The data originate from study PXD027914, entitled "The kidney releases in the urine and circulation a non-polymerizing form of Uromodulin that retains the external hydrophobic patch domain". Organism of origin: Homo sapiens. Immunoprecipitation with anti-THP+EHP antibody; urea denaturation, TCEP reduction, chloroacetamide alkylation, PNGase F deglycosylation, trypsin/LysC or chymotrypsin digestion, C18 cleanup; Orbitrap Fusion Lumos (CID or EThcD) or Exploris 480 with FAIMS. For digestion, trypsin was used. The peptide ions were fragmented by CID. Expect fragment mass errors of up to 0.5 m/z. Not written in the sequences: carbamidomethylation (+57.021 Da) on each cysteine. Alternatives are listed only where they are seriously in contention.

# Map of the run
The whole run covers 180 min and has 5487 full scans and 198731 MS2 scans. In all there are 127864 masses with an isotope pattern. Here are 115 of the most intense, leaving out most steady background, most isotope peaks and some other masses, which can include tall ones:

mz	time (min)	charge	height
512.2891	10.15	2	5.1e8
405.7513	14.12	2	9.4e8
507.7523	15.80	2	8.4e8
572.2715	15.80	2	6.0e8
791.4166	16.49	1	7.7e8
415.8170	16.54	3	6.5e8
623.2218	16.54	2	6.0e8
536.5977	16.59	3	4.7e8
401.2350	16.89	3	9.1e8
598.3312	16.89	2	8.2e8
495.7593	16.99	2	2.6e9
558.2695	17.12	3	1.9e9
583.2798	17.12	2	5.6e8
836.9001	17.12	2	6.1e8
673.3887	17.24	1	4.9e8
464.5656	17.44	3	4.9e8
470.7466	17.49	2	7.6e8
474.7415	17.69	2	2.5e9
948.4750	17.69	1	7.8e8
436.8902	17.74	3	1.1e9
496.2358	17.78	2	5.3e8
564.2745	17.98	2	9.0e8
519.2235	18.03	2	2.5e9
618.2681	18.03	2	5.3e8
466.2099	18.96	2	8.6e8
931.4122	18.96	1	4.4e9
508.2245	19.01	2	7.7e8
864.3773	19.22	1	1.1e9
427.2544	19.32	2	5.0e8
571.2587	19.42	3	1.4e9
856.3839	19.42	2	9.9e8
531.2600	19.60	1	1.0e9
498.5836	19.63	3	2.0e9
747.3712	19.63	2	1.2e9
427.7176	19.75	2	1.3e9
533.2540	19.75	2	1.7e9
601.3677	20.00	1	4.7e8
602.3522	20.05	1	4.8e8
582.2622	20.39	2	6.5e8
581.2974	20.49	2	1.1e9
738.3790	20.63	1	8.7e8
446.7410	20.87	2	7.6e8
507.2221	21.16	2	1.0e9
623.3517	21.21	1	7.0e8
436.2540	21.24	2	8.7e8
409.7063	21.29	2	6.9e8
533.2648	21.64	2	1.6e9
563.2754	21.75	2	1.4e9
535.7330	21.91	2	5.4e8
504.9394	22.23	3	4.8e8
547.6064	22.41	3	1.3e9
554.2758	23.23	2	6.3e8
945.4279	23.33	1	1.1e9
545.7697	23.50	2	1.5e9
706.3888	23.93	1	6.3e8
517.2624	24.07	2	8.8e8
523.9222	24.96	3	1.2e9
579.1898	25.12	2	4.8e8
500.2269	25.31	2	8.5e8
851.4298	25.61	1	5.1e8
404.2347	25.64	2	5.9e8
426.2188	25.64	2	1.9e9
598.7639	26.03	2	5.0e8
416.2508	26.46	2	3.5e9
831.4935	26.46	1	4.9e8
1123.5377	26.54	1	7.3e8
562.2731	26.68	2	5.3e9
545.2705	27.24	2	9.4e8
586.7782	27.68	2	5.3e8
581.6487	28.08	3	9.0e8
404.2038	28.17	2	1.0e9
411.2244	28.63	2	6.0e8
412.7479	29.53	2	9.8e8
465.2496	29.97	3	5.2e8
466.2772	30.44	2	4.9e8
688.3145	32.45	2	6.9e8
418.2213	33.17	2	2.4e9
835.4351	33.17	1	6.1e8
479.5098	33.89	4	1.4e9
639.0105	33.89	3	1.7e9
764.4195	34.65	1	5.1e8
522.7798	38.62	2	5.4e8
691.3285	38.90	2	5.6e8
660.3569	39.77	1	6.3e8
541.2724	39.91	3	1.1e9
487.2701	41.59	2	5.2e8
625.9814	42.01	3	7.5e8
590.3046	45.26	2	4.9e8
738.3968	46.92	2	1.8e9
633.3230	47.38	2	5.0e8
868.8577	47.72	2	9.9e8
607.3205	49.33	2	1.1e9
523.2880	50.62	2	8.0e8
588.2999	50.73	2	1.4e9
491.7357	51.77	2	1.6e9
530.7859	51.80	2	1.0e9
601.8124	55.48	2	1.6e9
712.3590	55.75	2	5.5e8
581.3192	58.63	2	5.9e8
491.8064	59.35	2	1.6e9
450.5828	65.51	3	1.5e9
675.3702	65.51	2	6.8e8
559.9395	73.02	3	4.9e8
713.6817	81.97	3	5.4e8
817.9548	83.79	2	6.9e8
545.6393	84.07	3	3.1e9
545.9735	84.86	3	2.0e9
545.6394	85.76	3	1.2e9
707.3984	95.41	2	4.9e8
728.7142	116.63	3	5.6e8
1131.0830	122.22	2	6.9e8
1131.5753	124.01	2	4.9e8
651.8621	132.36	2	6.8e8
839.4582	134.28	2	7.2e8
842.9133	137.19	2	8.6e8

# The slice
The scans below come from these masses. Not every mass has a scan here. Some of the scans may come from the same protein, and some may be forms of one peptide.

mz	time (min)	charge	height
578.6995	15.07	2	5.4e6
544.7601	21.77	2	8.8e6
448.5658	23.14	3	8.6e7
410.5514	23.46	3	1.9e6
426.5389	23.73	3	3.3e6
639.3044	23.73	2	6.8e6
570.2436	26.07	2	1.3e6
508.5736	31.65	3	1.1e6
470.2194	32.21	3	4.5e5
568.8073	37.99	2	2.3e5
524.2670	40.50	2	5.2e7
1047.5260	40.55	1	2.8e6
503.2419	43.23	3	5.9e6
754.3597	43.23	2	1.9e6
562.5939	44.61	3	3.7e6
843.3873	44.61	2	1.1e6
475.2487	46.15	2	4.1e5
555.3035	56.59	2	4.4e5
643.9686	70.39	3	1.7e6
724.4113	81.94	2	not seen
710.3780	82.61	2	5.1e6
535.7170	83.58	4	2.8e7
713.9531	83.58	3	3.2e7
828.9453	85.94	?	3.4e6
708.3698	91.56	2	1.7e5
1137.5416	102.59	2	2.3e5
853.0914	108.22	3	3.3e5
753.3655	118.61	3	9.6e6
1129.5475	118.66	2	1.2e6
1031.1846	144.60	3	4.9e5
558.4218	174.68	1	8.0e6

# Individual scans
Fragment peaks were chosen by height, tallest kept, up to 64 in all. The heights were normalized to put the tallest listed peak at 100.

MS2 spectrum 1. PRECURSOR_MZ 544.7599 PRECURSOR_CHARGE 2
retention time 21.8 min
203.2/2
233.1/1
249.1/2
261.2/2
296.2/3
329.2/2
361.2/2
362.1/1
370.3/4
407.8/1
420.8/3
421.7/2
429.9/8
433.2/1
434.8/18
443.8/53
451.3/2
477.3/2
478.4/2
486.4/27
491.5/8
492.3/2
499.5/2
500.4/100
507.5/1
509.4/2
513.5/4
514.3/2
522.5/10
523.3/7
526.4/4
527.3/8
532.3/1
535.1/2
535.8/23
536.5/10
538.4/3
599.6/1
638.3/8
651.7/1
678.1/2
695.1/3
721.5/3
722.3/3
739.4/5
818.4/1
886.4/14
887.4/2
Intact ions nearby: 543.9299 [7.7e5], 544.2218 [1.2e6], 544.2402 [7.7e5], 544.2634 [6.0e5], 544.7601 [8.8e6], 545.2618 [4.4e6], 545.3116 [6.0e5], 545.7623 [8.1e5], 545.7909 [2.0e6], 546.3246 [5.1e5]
Hits: {"NRDHDTFLA": "99%"}
Matched peaks:
203.2 → y2
434.8 → b7-H2O 2+
443.8 → b7 2+
491.5 → b8-H2O 2+
500.4 → b8 2+
535.8 → precursor-H2O 2+
638.3 → b5
721.5 → b6-H2O
722.3 → b6-NH3
739.4 → b6
886.4 → b7
887.4 → b7 isotope

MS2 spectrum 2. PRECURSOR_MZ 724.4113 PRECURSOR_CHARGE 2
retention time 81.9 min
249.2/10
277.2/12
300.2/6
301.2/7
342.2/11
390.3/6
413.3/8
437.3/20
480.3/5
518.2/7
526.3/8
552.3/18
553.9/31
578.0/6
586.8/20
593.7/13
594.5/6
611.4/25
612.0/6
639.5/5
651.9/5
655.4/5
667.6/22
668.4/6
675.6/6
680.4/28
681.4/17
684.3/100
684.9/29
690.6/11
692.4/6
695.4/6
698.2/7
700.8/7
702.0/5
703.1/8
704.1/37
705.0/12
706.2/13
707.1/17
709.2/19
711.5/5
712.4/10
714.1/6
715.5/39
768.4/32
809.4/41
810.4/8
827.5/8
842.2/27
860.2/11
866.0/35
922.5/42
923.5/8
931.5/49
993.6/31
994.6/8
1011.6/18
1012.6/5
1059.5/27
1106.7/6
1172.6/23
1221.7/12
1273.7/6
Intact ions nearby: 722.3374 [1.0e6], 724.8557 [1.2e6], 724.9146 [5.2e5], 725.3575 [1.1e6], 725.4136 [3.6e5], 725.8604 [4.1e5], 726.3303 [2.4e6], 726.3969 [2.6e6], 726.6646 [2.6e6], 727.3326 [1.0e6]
Hits: {"LLDLALEKDYVR": "99%"}
Matched peaks:
342.2 → b3
437.3 → y3 or b4-H2O
526.3 → b5
552.3 → y4
553.9 → y9 2+
639.5 → b6
680.4 → y5
715.5 → precursor-H2O 2+
768.4 → b7
809.4 → y6
810.4 → y6 isotope
922.5 → y7
923.5 → y7 isotope
993.6 → y8
1011.6 → b9
1012.6 → b9 isotope
1106.7 → y9
1221.7 → y10
1273.7 → b11

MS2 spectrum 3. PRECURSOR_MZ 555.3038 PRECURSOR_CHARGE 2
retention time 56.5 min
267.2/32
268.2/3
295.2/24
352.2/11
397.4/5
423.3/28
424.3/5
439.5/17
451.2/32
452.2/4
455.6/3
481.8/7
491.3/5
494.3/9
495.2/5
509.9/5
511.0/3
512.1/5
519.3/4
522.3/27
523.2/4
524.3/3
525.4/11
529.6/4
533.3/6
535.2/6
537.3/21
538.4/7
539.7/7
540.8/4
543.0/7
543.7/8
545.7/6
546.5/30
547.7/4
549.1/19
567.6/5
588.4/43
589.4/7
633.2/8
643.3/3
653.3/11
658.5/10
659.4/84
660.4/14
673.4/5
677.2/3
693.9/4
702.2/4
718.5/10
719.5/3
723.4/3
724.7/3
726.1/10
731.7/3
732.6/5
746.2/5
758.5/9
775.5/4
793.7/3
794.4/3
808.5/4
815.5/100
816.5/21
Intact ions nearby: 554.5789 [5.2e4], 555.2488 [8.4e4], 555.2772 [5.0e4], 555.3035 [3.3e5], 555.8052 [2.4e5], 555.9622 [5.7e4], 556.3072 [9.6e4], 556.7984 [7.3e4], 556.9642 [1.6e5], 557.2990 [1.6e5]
Hits: {"FFGVAPGTSVK": "99%"}
Matched peaks:
267.2 → a2
295.2 → b2
352.2 → b3
423.3 → a4
451.2 → b4
452.2 → b4 isotope
491.3 → y5
494.3 → a5
522.3 → b5
523.2 → b5 isotope
546.5 → precursor-H2O 2+
588.4 → y6
589.4 → y6 isotope
659.4 → y7
660.4 → y7 isotope
758.5 → y8
815.5 → y9
816.5 → y9 isotope

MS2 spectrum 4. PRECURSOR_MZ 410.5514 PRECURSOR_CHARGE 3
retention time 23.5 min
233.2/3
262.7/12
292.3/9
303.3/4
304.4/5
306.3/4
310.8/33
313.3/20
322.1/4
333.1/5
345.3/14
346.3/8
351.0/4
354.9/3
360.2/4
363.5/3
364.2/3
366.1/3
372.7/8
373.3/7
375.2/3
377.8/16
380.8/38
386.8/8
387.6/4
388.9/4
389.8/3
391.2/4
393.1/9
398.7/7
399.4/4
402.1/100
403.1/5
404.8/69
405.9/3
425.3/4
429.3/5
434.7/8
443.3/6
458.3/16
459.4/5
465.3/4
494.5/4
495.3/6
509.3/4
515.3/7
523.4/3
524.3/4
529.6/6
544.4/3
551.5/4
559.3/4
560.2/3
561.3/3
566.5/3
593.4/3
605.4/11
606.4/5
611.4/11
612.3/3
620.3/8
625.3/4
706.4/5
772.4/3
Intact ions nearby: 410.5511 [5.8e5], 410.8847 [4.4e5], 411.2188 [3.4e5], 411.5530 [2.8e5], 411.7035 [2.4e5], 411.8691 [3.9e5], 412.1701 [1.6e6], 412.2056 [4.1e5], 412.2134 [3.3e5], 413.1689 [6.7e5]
Hits: {"RDHDTFLAVR": "60%"}
Matched peaks:
262.7 → b4 2+
313.3 → b5 2+
345.3 → y3
377.8 → b6-H2O 2+
386.8 → b6 2+
404.8 → precursor-H2O 3+
458.3 → y4
459.4 → y4 isotope
524.3 → b4
605.4 → y5
606.4 → y5 isotope
625.3 → b5
706.4 → y6
772.4 → b6

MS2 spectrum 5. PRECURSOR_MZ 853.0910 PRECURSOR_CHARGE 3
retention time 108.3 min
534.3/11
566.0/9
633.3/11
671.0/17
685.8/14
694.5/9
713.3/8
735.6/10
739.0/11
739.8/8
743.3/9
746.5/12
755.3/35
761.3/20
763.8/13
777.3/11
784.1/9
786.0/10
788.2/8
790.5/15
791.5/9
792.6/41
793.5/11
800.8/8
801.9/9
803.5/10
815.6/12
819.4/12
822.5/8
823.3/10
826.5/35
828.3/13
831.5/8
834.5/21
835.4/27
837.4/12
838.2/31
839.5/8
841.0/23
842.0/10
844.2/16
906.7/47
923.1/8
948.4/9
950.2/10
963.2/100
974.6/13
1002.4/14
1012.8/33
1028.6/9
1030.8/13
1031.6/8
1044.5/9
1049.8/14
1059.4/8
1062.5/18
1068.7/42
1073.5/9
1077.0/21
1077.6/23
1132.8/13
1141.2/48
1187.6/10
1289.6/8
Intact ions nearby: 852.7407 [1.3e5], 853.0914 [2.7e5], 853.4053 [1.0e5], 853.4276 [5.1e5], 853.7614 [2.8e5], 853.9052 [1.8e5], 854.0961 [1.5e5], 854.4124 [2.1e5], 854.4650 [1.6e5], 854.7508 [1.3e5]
Hits: {"IYQEVIDLGGEPIKSSDYFGNGR": "99%"}
Matched peaks:
534.3 → b4
633.3 → b5
671.0 → y12 2+
713.3 → y6
735.6 → y13 2+
746.5 → b6
763.8 → y14 2+
792.6 → y15 2+
828.3 → y7
906.7 → y17 2+
923.1 → b17 2+
963.2 → y18 2+
974.6 → b8
1002.4 → y9
1012.8 → y19 2+
1031.6 → b9
1077.0 → y20 2+
1141.2 → y21 2+

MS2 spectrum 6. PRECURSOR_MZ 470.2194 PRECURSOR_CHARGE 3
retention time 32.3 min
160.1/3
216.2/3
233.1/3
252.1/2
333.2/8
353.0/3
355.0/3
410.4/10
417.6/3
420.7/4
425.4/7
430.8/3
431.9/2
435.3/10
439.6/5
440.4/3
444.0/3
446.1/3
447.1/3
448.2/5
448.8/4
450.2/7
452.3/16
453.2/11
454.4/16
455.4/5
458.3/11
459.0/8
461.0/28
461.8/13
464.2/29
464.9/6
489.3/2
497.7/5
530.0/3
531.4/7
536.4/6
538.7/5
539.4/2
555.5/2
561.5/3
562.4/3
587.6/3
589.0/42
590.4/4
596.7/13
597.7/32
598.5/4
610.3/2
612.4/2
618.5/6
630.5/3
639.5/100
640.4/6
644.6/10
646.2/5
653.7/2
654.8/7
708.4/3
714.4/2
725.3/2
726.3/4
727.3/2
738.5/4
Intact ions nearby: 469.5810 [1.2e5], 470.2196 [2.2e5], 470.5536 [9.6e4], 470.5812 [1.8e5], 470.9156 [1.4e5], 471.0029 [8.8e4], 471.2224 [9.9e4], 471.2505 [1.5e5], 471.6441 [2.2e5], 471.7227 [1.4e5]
Hits: {"MTDLEDKNEWK": "99%"}
Matched peaks:
233.1 → b2
410.4 → y6 2+
461.0 → b4
464.2 → precursor-H2O 3+
589.0 → y9 2+
639.5 → y10 2+

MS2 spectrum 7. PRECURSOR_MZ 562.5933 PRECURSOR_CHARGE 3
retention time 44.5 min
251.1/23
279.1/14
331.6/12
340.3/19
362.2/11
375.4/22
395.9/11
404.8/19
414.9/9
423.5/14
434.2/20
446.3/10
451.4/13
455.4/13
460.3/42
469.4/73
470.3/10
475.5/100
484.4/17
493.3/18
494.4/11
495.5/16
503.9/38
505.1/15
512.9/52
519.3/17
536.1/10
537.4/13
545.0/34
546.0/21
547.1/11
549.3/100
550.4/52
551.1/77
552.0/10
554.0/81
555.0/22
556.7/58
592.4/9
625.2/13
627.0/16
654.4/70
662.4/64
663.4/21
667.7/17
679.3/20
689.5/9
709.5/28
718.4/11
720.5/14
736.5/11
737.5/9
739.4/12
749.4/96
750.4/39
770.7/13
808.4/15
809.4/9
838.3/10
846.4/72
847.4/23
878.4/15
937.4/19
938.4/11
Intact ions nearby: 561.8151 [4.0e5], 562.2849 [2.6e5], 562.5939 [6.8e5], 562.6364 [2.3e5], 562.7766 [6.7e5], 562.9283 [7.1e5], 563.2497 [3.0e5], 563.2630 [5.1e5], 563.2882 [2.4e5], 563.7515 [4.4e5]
Hits: {"VEHTPDEESIDWTK": "99%"}
Matched peaks:
340.3 → b6 2+
375.4 → y6 2+
395.9 → b7-H2O 2+
404.8 → b7 2+
434.2 → y3
460.3 → b8-H2O 2+
469.4 → b8 2+
512.9 → b9 2+
549.3 → y4
556.7 → precursor-H2O 3+
627.0 → b11 2+
662.4 → y5
663.4 → y5 isotope
679.3 → b6
749.4 → y6
750.4 → y6 isotope
808.4 → b7
809.4 → b7 isotope
878.4 → y7
937.4 → b8
938.4 → b8 isotope

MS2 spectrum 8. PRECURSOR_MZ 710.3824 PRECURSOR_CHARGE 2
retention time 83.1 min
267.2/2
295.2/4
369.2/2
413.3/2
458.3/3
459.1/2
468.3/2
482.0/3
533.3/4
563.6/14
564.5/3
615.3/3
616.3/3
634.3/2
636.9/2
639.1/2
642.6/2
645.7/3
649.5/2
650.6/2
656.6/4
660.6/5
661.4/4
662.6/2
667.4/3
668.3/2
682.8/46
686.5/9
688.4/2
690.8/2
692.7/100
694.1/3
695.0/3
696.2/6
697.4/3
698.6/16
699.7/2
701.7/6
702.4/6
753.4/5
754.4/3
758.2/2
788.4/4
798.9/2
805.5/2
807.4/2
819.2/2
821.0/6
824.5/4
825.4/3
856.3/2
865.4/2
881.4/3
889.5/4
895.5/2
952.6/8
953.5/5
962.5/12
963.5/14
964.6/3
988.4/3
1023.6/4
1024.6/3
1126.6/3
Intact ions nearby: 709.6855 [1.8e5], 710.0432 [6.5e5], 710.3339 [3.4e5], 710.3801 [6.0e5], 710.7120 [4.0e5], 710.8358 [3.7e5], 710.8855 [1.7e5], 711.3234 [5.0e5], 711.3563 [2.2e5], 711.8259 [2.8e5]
Hits: {"VPSLAGAAGYISSAR": "90%"}
Matched peaks:
369.2 → a4
468.3 → b5
533.3 → y5
667.4 → b8
753.4 → y7
754.4 → y7 isotope
824.5 → y8
825.4 → y8 isotope
952.6 → y10
953.5 → y10 isotope
1023.6 → y11

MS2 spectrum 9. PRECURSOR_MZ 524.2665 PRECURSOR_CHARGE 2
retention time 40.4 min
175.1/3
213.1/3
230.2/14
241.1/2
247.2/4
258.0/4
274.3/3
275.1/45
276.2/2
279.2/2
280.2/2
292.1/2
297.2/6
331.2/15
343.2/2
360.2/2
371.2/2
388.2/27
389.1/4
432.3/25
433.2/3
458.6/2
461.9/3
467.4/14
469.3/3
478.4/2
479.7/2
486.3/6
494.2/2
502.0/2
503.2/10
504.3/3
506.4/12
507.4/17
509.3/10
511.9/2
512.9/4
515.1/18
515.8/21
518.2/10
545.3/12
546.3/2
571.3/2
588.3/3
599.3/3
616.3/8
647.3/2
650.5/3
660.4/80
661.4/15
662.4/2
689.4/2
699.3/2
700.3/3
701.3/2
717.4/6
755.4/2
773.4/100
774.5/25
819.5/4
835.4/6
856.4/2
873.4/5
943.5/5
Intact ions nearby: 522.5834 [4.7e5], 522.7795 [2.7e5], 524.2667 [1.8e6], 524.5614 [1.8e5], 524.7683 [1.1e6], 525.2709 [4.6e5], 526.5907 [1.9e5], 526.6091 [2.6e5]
Hits: {"NCIDITGVR": "99%"}
Matched peaks:
175.1 → y1
247.2 → a2
258.0 → b2-NH3
274.3 → y2
275.1 → b2
331.2 → y3
360.2 → a3
371.2 → b3-NH3
388.2 → b3
389.1 → b3 isotope
432.3 → y4
433.2 → y4 isotope
467.4 → y8 2+
503.2 → b4
504.3 → b4 isotope
515.1 → precursor-H2O 2+
545.3 → y5
546.3 → y5 isotope
588.3 → a5
599.3 → b5-NH3
616.3 → b5
660.4 → y6
661.4 → y6 isotope
700.3 → b6-NH3
701.3 → b6-NH3 isotope
717.4 → b6
755.4 → y7-H2O
773.4 → y7
774.5 → y7 isotope
856.4 → b8-NH3
873.4 → b8

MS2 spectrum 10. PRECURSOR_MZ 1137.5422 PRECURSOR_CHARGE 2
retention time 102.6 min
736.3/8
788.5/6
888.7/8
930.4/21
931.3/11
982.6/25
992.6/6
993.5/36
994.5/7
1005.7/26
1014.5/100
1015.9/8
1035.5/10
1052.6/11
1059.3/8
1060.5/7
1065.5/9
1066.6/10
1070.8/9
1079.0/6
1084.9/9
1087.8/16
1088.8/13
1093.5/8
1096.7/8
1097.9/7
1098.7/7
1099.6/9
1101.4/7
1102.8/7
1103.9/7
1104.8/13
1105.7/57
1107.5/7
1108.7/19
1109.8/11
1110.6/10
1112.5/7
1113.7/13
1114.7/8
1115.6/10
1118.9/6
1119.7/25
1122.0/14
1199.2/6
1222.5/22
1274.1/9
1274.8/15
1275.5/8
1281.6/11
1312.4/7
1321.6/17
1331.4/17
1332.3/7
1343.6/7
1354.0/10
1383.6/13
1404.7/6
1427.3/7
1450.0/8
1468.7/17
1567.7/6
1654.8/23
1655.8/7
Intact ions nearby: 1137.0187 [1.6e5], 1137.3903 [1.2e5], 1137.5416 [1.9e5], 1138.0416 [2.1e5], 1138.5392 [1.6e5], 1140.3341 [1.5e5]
Hits: {"VFPYISVM(+15.99)VNN(+0.98)GSLSYDHSK": "95%"}
Matched peaks:
736.3 → y6
788.5 → b7-H2O
993.5 → y9
994.5 → y9 isotope
1005.7 → y18-H2O 2+
1014.5 → y18 2+
1052.6 → b9
1079.0 → y19-H2O 2+
1222.5 → y11
1281.6 → b11
1321.6 → y12
1468.7 → y13
1567.7 → y14
1654.8 → y15
1655.8 → y15 isotope

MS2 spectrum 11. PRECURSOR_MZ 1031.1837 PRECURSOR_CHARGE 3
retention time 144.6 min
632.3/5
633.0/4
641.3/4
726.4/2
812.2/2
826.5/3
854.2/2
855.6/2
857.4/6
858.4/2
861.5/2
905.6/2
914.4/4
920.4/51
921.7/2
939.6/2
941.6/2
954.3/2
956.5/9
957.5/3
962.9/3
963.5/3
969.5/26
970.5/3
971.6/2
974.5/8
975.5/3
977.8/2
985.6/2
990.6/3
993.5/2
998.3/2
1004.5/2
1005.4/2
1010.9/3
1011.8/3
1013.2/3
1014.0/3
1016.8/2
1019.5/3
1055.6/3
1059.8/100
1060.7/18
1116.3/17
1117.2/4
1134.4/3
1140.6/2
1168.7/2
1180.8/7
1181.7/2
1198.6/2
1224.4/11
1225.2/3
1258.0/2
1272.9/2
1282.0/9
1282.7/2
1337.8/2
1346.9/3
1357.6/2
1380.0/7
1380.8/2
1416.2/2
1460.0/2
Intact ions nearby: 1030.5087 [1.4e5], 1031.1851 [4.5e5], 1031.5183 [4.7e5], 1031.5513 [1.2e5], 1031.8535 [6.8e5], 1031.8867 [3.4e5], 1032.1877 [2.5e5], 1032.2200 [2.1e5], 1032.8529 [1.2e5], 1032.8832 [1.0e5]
Hits: {"VSFPVDSELPPN(+0.98)VSVFIPPRDSFSGSGTR": "35%"}
Matched peaks:
632.3 → y12 2+
855.6 → y16 2+
920.4 → y26 3+
956.5 → b9-H2O
957.5 → b9-H2O isotope
969.5 → y27 3+
974.5 → b9
975.5 → b9 isotope
1059.8 → y20 2+
1116.3 → y21 2+
1180.8 → y22 2+
1224.4 → y23 2+
1282.0 → y24 2+

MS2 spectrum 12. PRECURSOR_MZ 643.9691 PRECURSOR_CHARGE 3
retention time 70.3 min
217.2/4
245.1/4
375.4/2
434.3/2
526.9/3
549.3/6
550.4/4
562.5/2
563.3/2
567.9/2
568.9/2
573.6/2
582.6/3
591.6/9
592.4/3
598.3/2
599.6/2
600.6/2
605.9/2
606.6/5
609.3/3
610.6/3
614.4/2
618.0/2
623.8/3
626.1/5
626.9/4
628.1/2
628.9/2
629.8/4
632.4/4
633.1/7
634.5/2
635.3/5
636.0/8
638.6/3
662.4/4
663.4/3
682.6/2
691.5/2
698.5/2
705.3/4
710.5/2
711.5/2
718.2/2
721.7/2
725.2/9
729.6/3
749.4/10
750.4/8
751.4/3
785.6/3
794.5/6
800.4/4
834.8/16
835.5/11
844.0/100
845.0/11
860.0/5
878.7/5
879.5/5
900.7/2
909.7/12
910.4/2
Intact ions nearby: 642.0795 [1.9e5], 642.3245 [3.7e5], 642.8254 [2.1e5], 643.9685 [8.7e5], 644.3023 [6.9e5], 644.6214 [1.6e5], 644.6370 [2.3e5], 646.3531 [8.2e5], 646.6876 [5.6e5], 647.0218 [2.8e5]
Relative to scan 7, the neutral mass is about 244.13 Da heavier. The peaks in common include scan 7's y3, y4, y5 and y6. Shifted by that mass, divided by the ion's charge: that scan's b7 2+ to 526.9 (b9 2+ here), b8 2+ to 591.6 (b10 2+ here).
Hits: {"LMVEHTPDEESIDWTK": "99%"}
Matched peaks:
217.2 → a2
245.1 → b2
434.3 → y3
526.9 → b9 2+
549.3 → y4
591.6 → b10 2+
662.4 → y5
711.5 → b6
749.4 → y6
834.8 → y14-H2O 2+ or y14-NH3 2+

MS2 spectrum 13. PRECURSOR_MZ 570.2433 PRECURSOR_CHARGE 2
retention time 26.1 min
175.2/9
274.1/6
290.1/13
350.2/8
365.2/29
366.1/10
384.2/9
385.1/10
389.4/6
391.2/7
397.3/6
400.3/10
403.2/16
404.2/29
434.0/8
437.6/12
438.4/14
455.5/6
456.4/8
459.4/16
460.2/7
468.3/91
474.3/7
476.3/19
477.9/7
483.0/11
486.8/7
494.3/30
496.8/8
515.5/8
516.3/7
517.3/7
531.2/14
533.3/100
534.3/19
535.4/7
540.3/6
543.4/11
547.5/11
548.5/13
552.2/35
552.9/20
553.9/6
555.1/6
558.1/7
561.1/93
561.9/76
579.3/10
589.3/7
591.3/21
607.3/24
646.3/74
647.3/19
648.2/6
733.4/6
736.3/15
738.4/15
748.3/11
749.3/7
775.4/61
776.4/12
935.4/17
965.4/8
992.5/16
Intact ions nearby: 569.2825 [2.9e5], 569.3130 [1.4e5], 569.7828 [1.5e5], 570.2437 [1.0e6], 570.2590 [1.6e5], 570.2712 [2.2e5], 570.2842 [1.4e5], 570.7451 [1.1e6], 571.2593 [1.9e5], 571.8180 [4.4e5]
Hits: {"FGCEIENN(+0.98)R": "95%"}
Matched peaks:
175.2 → y1
290.1 → y2
365.2 → b3
366.1 → b3 isotope
404.2 → y3
468.3 → y7 2+
494.3 → b4
496.8 → y8 2+
533.3 → y4
534.3 → y4 isotope
561.1 → precursor-H2O 2+
579.3 → a5
589.3 → b5-H2O
607.3 → b5
646.3 → y5
647.3 → y5 isotope
736.3 → b6
775.4 → y6
776.4 → y6 isotope
935.4 → y7
965.4 → b8
992.5 → y8

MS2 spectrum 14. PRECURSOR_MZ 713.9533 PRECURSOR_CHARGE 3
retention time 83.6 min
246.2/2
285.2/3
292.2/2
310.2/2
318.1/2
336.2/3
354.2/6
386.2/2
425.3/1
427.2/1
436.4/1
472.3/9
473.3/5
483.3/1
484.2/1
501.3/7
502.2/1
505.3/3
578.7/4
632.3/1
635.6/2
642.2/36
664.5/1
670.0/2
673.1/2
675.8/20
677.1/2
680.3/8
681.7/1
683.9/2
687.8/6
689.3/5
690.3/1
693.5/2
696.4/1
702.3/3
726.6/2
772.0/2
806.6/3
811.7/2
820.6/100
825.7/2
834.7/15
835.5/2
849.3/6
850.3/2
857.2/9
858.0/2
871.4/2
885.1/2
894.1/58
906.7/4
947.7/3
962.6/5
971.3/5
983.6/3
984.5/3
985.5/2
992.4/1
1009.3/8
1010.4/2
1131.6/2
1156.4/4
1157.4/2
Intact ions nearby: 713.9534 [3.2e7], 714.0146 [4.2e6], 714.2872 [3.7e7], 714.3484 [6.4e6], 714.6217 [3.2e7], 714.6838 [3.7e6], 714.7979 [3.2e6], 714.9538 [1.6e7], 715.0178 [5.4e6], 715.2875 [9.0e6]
Hits: {"DTHFPICIFCCGCCHR": "99%"}
Matched peaks:
336.2 → b3-H2O
354.2 → b3
472.3 → y3
501.3 → b4
502.2 → b4 isotope
505.3 → y7 2+
578.7 → y8 2+
642.2 → y14 3+
675.8 → y15 3+
689.3 → y5
690.3 → y5 isotope
820.6 → y12 2+
834.7 → b13 2+
849.3 → y6
850.3 → y6 isotope
871.4 → b7
894.1 → y13 2+
962.6 → y14 2+
983.6 → b15 2+
984.5 → b8
985.5 → b8 isotope
1009.3 → y7
1010.4 → y7 isotope
1131.6 → b9
1156.4 → y8
1157.4 → y8 isotope

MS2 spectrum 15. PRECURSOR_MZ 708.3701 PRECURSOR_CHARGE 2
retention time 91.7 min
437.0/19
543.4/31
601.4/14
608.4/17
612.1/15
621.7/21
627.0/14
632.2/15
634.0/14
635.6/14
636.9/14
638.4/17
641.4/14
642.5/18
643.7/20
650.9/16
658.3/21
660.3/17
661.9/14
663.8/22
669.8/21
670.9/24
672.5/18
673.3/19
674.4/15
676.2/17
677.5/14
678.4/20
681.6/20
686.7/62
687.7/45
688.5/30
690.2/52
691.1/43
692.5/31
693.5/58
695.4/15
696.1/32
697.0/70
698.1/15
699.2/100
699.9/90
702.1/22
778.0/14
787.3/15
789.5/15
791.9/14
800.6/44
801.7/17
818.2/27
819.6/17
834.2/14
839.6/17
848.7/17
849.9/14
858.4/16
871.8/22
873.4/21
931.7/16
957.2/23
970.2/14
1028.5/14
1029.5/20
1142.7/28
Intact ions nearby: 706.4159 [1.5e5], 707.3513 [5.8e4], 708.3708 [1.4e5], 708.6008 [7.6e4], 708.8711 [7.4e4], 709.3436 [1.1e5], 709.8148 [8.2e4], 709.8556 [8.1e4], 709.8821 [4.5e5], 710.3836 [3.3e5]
Compared with scan 9, the neutral mass is about 368.21 Da heavier. Shared peaks include scan 9's b8. Shifted by that mass: that scan's y1 to 543.4 (y5 here), y2 to 642.5 (y6 here), y4 to 800.6 (y8 here), y6 to 1028.5 (y10 here).
Hits: {"NCIDITGVRLPTG": "99%"}
Matched peaks:
543.4 → y5
642.5 → y6
699.2 → precursor-H2O 2+
800.6 → y8
801.7 → y8 isotope
873.4 → b8
1028.5 → y10
1029.5 → b9
1142.7 → b10

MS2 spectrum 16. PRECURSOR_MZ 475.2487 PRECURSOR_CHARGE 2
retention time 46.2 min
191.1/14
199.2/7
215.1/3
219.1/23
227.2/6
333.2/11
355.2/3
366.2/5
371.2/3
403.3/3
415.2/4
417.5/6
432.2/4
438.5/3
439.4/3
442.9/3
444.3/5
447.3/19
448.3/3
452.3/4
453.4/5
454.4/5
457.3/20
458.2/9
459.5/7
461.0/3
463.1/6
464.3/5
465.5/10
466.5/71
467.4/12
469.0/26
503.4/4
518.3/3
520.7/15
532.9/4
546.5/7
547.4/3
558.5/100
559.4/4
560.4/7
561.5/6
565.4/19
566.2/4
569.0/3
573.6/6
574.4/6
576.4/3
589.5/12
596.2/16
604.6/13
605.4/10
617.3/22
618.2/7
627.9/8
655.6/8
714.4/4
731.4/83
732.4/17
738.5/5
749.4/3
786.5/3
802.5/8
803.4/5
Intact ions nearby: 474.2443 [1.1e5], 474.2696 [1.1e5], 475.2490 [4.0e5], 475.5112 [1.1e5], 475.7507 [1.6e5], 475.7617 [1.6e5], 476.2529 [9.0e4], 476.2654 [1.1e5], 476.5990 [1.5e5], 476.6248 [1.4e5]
Hits: {"FANGINWK": "99%"}
Matched peaks:
191.1 → a2
219.1 → b2
333.2 → y2 or b3
447.3 → y3
448.3 → y3 isotope
466.5 → precursor-H2O 2+
503.4 → b5
560.4 → y4
617.3 → y5 or b6
714.4 → y6-NH3
731.4 → y6
732.4 → y6 isotope
802.5 → y7
803.4 → b7

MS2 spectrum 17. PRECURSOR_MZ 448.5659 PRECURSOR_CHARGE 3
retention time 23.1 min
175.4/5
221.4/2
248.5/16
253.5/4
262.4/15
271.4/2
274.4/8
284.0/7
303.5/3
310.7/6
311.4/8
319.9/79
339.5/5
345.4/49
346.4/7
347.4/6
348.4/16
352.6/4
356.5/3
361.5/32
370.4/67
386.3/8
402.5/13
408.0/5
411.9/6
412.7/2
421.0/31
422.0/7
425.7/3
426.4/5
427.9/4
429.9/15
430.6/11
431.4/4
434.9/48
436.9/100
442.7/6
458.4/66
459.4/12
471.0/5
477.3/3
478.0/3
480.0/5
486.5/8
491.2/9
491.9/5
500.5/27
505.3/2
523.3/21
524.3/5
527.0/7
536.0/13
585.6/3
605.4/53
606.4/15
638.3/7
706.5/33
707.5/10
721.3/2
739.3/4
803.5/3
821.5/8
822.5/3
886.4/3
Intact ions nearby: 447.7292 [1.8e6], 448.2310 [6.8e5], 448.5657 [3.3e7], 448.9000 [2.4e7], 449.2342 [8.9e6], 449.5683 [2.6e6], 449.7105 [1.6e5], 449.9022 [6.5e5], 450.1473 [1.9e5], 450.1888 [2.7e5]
Compared with scan 1, this peptide measures about 255.17 Da heavier. Shared peaks include that scan's b5, b6, b7 and b8 2+. Moved by the same mass: scan 1's y2 to 458.4 (y4 here).
Hits: {"NRDHDTFLAVR": "99%"}
Matched peaks:
262.4 → b4 2+
271.4 → b2
274.4 → y2
319.9 → b5 2+
370.4 → b6 2+
386.3 → b3
434.9 → b7-H2O 2+
458.4 → y4
459.4 → y4 isotope
480.0 → y8 2+
491.2 → b8-H2O 2+
500.5 → b8 2+
505.3 → b4-H2O
523.3 → b4
524.3 → b4 isotope
536.0 → b9 2+
605.4 → y5
606.4 → y5 isotope
638.3 → b5
706.5 → y6
707.5 → y6 isotope
721.3 → b6-H2O
739.3 → b6
803.5 → y7-H2O
821.5 → y7
822.5 → y7 isotope
886.4 → b7

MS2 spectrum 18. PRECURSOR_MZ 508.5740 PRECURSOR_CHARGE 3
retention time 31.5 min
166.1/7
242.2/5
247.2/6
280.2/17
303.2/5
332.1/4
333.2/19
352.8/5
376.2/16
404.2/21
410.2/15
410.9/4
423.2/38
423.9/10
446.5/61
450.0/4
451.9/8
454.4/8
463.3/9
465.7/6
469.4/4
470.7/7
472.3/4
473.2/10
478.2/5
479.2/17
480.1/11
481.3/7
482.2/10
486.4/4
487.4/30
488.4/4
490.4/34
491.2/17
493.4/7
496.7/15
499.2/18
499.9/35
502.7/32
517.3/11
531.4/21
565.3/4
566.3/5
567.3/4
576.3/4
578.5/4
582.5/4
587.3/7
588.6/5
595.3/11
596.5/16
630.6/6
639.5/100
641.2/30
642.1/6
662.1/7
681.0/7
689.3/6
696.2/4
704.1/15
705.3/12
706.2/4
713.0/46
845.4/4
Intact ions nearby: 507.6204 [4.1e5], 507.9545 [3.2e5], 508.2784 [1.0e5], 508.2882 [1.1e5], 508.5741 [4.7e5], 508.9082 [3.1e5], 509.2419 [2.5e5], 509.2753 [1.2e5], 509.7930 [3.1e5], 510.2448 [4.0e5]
Hits: {"VM(+15.99)TDLEDKNEWK": "99%"}
Matched peaks:
247.2 → b2
333.2 → y2
410.2 → y6 2+
463.3 → b4
502.7 → precursor-H2O 3+
531.4 → y8 2+
596.5 → b10 2+
639.5 → y10 2+
689.3 → b11 2+
705.3 → b6
706.2 → b6 isotope
713.0 → y11 2+

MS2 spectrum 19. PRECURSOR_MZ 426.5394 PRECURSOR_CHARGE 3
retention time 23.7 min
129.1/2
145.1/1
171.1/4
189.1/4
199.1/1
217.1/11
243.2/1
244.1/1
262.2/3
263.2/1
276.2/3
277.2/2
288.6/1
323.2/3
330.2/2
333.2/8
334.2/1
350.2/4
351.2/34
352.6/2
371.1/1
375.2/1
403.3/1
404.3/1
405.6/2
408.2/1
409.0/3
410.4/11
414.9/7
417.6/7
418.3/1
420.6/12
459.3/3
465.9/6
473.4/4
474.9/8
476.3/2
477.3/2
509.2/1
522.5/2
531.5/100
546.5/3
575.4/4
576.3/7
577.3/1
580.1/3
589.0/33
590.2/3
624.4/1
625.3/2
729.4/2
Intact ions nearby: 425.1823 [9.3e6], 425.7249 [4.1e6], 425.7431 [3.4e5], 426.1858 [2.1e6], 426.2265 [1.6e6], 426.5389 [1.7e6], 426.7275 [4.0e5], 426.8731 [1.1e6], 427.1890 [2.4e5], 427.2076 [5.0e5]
Compared with scan 18, the neutral mass is about 246.10 Da lighter. The peaks in common include that scan's y2, y6 2+ and y8 2+. Shifted by that mass, divided by the ion's charge: scan 18's b4 to 217.1 (b2 here), b6 to 459.3 (b4 here), b10 2+ to 473.4 (b8 2+ here).
Hits: {"TDLEDKNEWK": "99%"}
Matched peaks:
129.1 → y1-H2O
189.1 → a2
217.1 → b2
333.2 → y2
351.2 → b6 2+
410.4 → y6 2+
420.6 → precursor-H2O 3+
459.3 → b4
473.4 → b8 2+
474.9 → y7 2+
531.5 → y8 2+
576.3 → y4
577.3 → y4 isotope
589.0 → y9 2+

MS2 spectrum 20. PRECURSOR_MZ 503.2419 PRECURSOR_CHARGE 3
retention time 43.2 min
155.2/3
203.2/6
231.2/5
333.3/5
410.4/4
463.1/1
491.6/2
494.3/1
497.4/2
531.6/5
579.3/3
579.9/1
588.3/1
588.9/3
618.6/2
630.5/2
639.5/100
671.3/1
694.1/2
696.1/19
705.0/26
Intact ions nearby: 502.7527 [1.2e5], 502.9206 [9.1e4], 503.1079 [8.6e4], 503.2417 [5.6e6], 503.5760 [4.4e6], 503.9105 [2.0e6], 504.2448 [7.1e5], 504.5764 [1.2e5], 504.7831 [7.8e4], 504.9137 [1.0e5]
Against scan 18, this peptide measures about 16.00 Da lighter. Recurring here: scan 18's y2, y6 2+, y8 2+ and y10 2+. Moved by the same mass, divided by the ion's charge: scan 18's b2 to 231.2, y11 2+ to 705.0.
Hits: {"VMTDLEDKNEWK": "99%"}
Matched peaks:
203.2 → a2
231.2 → b2
333.3 → y2
410.4 → y6 2+
497.4 → precursor-H2O 3+
531.6 → y8 2+
579.3 → b10-H2O 2+
639.5 → y10 2+
696.1 → y11-H2O 2+
705.0 → y11 2+

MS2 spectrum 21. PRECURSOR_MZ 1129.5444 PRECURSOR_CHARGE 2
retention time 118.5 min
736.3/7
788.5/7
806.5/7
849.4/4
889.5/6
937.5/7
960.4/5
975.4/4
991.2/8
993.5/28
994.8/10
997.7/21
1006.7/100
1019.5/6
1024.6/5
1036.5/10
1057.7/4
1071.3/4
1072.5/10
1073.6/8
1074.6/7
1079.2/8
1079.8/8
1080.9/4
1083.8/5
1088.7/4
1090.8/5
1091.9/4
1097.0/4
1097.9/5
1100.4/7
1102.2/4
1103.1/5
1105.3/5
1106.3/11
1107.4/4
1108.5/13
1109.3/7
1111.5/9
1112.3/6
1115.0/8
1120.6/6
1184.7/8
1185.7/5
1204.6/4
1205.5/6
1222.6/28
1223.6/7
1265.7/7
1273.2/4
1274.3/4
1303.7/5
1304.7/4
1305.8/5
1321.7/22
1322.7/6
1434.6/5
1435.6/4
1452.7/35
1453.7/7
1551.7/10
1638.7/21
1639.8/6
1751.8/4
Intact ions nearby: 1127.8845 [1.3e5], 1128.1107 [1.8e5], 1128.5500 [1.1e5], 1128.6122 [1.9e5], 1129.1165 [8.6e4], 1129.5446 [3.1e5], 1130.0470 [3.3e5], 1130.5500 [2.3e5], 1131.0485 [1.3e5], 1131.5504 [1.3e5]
Relative to scan 10, this peptide measures about 16.00 Da lighter. Recurring here: scan 10's y6, y9, y11 and y12. Shifted by that mass: that scan's b9 to 1036.5, b11 to 1265.7, y13 to 1452.7, y14 to 1551.7, y15 to 1638.7.
Hits: {"VFPYISVMVNN(+0.98)GSLSYDHSK": "98%"}
Matched peaks:
736.3 → y6
788.5 → b7-H2O
806.5 → b7
849.4 → y7
937.5 → b8
975.4 → y9-H2O
993.5 → y9
997.7 → y18-H2O 2+
1006.7 → y18 2+
1036.5 → b9
1108.5 → y10
1109.3 → y10 isotope
1120.6 → precursor-H2O 2+
1204.6 → y11-H2O
1205.5 → y11-NH3
1222.6 → y11
1223.6 → y11 isotope
1265.7 → b11
1321.7 → y12
1322.7 → b12
1434.6 → y13-H2O
1452.7 → y13
1453.7 → y13 isotope
1551.7 → y14
1638.7 → y15
1639.8 → y15 isotope
1751.8 → y16

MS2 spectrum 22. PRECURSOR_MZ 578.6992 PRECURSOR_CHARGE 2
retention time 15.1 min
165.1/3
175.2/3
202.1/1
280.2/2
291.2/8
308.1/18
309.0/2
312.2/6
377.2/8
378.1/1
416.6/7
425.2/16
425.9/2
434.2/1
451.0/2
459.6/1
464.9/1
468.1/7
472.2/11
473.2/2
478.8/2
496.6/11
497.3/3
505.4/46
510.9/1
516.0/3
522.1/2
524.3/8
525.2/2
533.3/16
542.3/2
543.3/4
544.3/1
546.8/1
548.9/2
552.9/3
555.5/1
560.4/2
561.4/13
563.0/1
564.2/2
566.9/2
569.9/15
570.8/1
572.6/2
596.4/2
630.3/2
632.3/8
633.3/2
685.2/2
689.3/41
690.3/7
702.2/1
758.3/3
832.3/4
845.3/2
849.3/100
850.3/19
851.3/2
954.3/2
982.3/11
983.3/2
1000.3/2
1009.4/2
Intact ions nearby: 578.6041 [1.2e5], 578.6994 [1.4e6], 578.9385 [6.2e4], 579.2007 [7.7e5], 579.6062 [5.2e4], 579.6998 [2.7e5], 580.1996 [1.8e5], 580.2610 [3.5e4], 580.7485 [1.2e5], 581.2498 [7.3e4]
Relative to scan 14, this peptide measures about 983.45 Da lighter. The peaks in common include that scan's y3, y5, y6 and y7 2+.
Hits: {"FCCGCCHR": "99%"}
Matched peaks:
175.2 → y1
280.2 → a2
308.1 → b2
312.2 → y2
425.2 → y6 2+
468.1 → b3
472.2 → y3
473.2 → y3 isotope
505.4 → y7 2+
525.2 → b4
569.9 → precursor-H2O 2+
632.3 → y4
633.3 → y4 isotope
685.2 → b5
689.3 → y5
690.3 → y5 isotope
832.3 → y6-NH3
845.3 → b6
849.3 → y6
850.3 → y6 isotope
982.3 → b7
983.3 → b7 isotope

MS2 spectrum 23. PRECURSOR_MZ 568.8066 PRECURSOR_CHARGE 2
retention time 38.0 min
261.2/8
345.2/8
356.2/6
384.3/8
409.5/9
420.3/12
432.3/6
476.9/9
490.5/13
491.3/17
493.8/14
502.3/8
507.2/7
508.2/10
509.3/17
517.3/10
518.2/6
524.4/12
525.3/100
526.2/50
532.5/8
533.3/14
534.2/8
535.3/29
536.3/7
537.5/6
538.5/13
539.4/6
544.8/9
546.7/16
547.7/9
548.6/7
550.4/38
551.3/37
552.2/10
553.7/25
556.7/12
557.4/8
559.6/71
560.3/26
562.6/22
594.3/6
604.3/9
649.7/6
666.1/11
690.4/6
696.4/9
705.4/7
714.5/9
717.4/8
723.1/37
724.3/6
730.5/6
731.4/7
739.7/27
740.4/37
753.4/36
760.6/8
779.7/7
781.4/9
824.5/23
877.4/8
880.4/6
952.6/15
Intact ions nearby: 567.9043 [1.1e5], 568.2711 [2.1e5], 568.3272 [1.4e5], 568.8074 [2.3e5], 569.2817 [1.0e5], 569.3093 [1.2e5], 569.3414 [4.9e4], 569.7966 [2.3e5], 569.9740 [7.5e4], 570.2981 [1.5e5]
Compared with scan 8, the neutral mass is about 283.15 Da lighter. Recurring here: that scan's y5, y7, y8 and y10. Shifted by that mass: that scan's b8 to 384.3 (b5 here).
Hits: {"LAGAAGYISSAR": "99%"}
Matched peaks:
356.2 → a5
384.3 → b5
420.3 → y4
476.9 → y10 2+
533.3 → y5
559.6 → precursor-H2O 2+
604.3 → b7
696.4 → y6
717.4 → b8
753.4 → y7
824.5 → y8
952.6 → y10

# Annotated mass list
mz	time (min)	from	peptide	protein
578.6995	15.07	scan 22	FCCGCCHR	HAMP
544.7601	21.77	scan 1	NRDHDTFLA	LMAN2
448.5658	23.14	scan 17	NRDHDTFLAVR	LMAN2
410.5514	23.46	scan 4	RDHDTFLAVR (uncertain)	LMAN2, if the peptide is right
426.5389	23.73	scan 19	TDLEDKNEWK	LMAN2
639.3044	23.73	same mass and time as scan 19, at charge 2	TDLEDKNEWK	LMAN2
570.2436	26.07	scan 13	FGCEIENN(+0.98)R	AZGP1
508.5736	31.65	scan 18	VM(+15.99)TDLEDKNEWK	LMAN2
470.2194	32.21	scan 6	MTDLEDKNEWK	LMAN2
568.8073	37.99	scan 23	LAGAAGYISSAR	KRT36 (or a close relative), a contaminant
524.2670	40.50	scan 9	NCIDITGVR	LMAN2
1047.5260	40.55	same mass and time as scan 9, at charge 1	NCIDITGVR	LMAN2
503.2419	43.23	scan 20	VMTDLEDKNEWK	LMAN2
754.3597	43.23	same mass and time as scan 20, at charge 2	VMTDLEDKNEWK	LMAN2
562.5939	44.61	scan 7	VEHTPDEESIDWTK	LMAN2
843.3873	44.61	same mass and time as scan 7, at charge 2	VEHTPDEESIDWTK	LMAN2
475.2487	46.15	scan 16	FANGINWK	FCN2
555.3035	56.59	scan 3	FFGVAPGTSVK	PCK1
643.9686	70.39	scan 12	LMVEHTPDEESIDWTK	LMAN2
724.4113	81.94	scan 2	LLDLALEKDYVR	AMY2A (or a close relative)
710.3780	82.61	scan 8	VPSLAGAAGYISSAR	KRT36 (or a close relative), a contaminant
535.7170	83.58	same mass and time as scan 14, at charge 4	DTHFPICIFCCGCCHR	HAMP
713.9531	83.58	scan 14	DTHFPICIFCCGCCHR	HAMP
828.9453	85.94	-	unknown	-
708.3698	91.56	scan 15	NCIDITGVRLPTG	LMAN2
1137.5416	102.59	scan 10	VFPYISVM(+15.99)VNN(+0.98)GSLSYDHSK	LMAN2
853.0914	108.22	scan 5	IYQEVIDLGGEPIKSSDYFGNGR	AMY2A (or a close relative)
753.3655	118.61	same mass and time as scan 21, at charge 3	VFPYISVMVNN(+0.98)GSLSYDHSK	LMAN2
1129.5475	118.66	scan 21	VFPYISVMVNN(+0.98)GSLSYDHSK	LMAN2
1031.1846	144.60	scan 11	VSFPVDSELPPN(+0.98)VSVFIPPRDSFSGSGTR (only a guess)	-
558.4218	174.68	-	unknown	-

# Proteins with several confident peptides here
- Scans 1, 6, 7, 9, 10, 12, 15, 17, 18, 19, 20 and 21: 10 peptides of Vesicular integral-membrane protein VIP36 (LMAN2, Q12907). These scans cover residues 173-192, 208-218, 226-250 and 276-291 of its 356 residues. Scan 4 may belong here too.
- Scans 2 and 5: 2 peptides of Pancreatic alpha-amylase (AMY2A, P04746). These scans cover residues 180-191 and 245-267 of its 511 residues. Each could also come from a close relative.
- Scans 8 and 23: 2 peptides of Keratin, type I cuticular Ha6 (KRT36, O76013), a common contaminant. These scans cover residues 39-53 of its 467 residues.
- Scans 14 and 22: 2 peptides of Hepcidin (HAMP, P81172). These scans cover residues 60-75 of its 84 residues.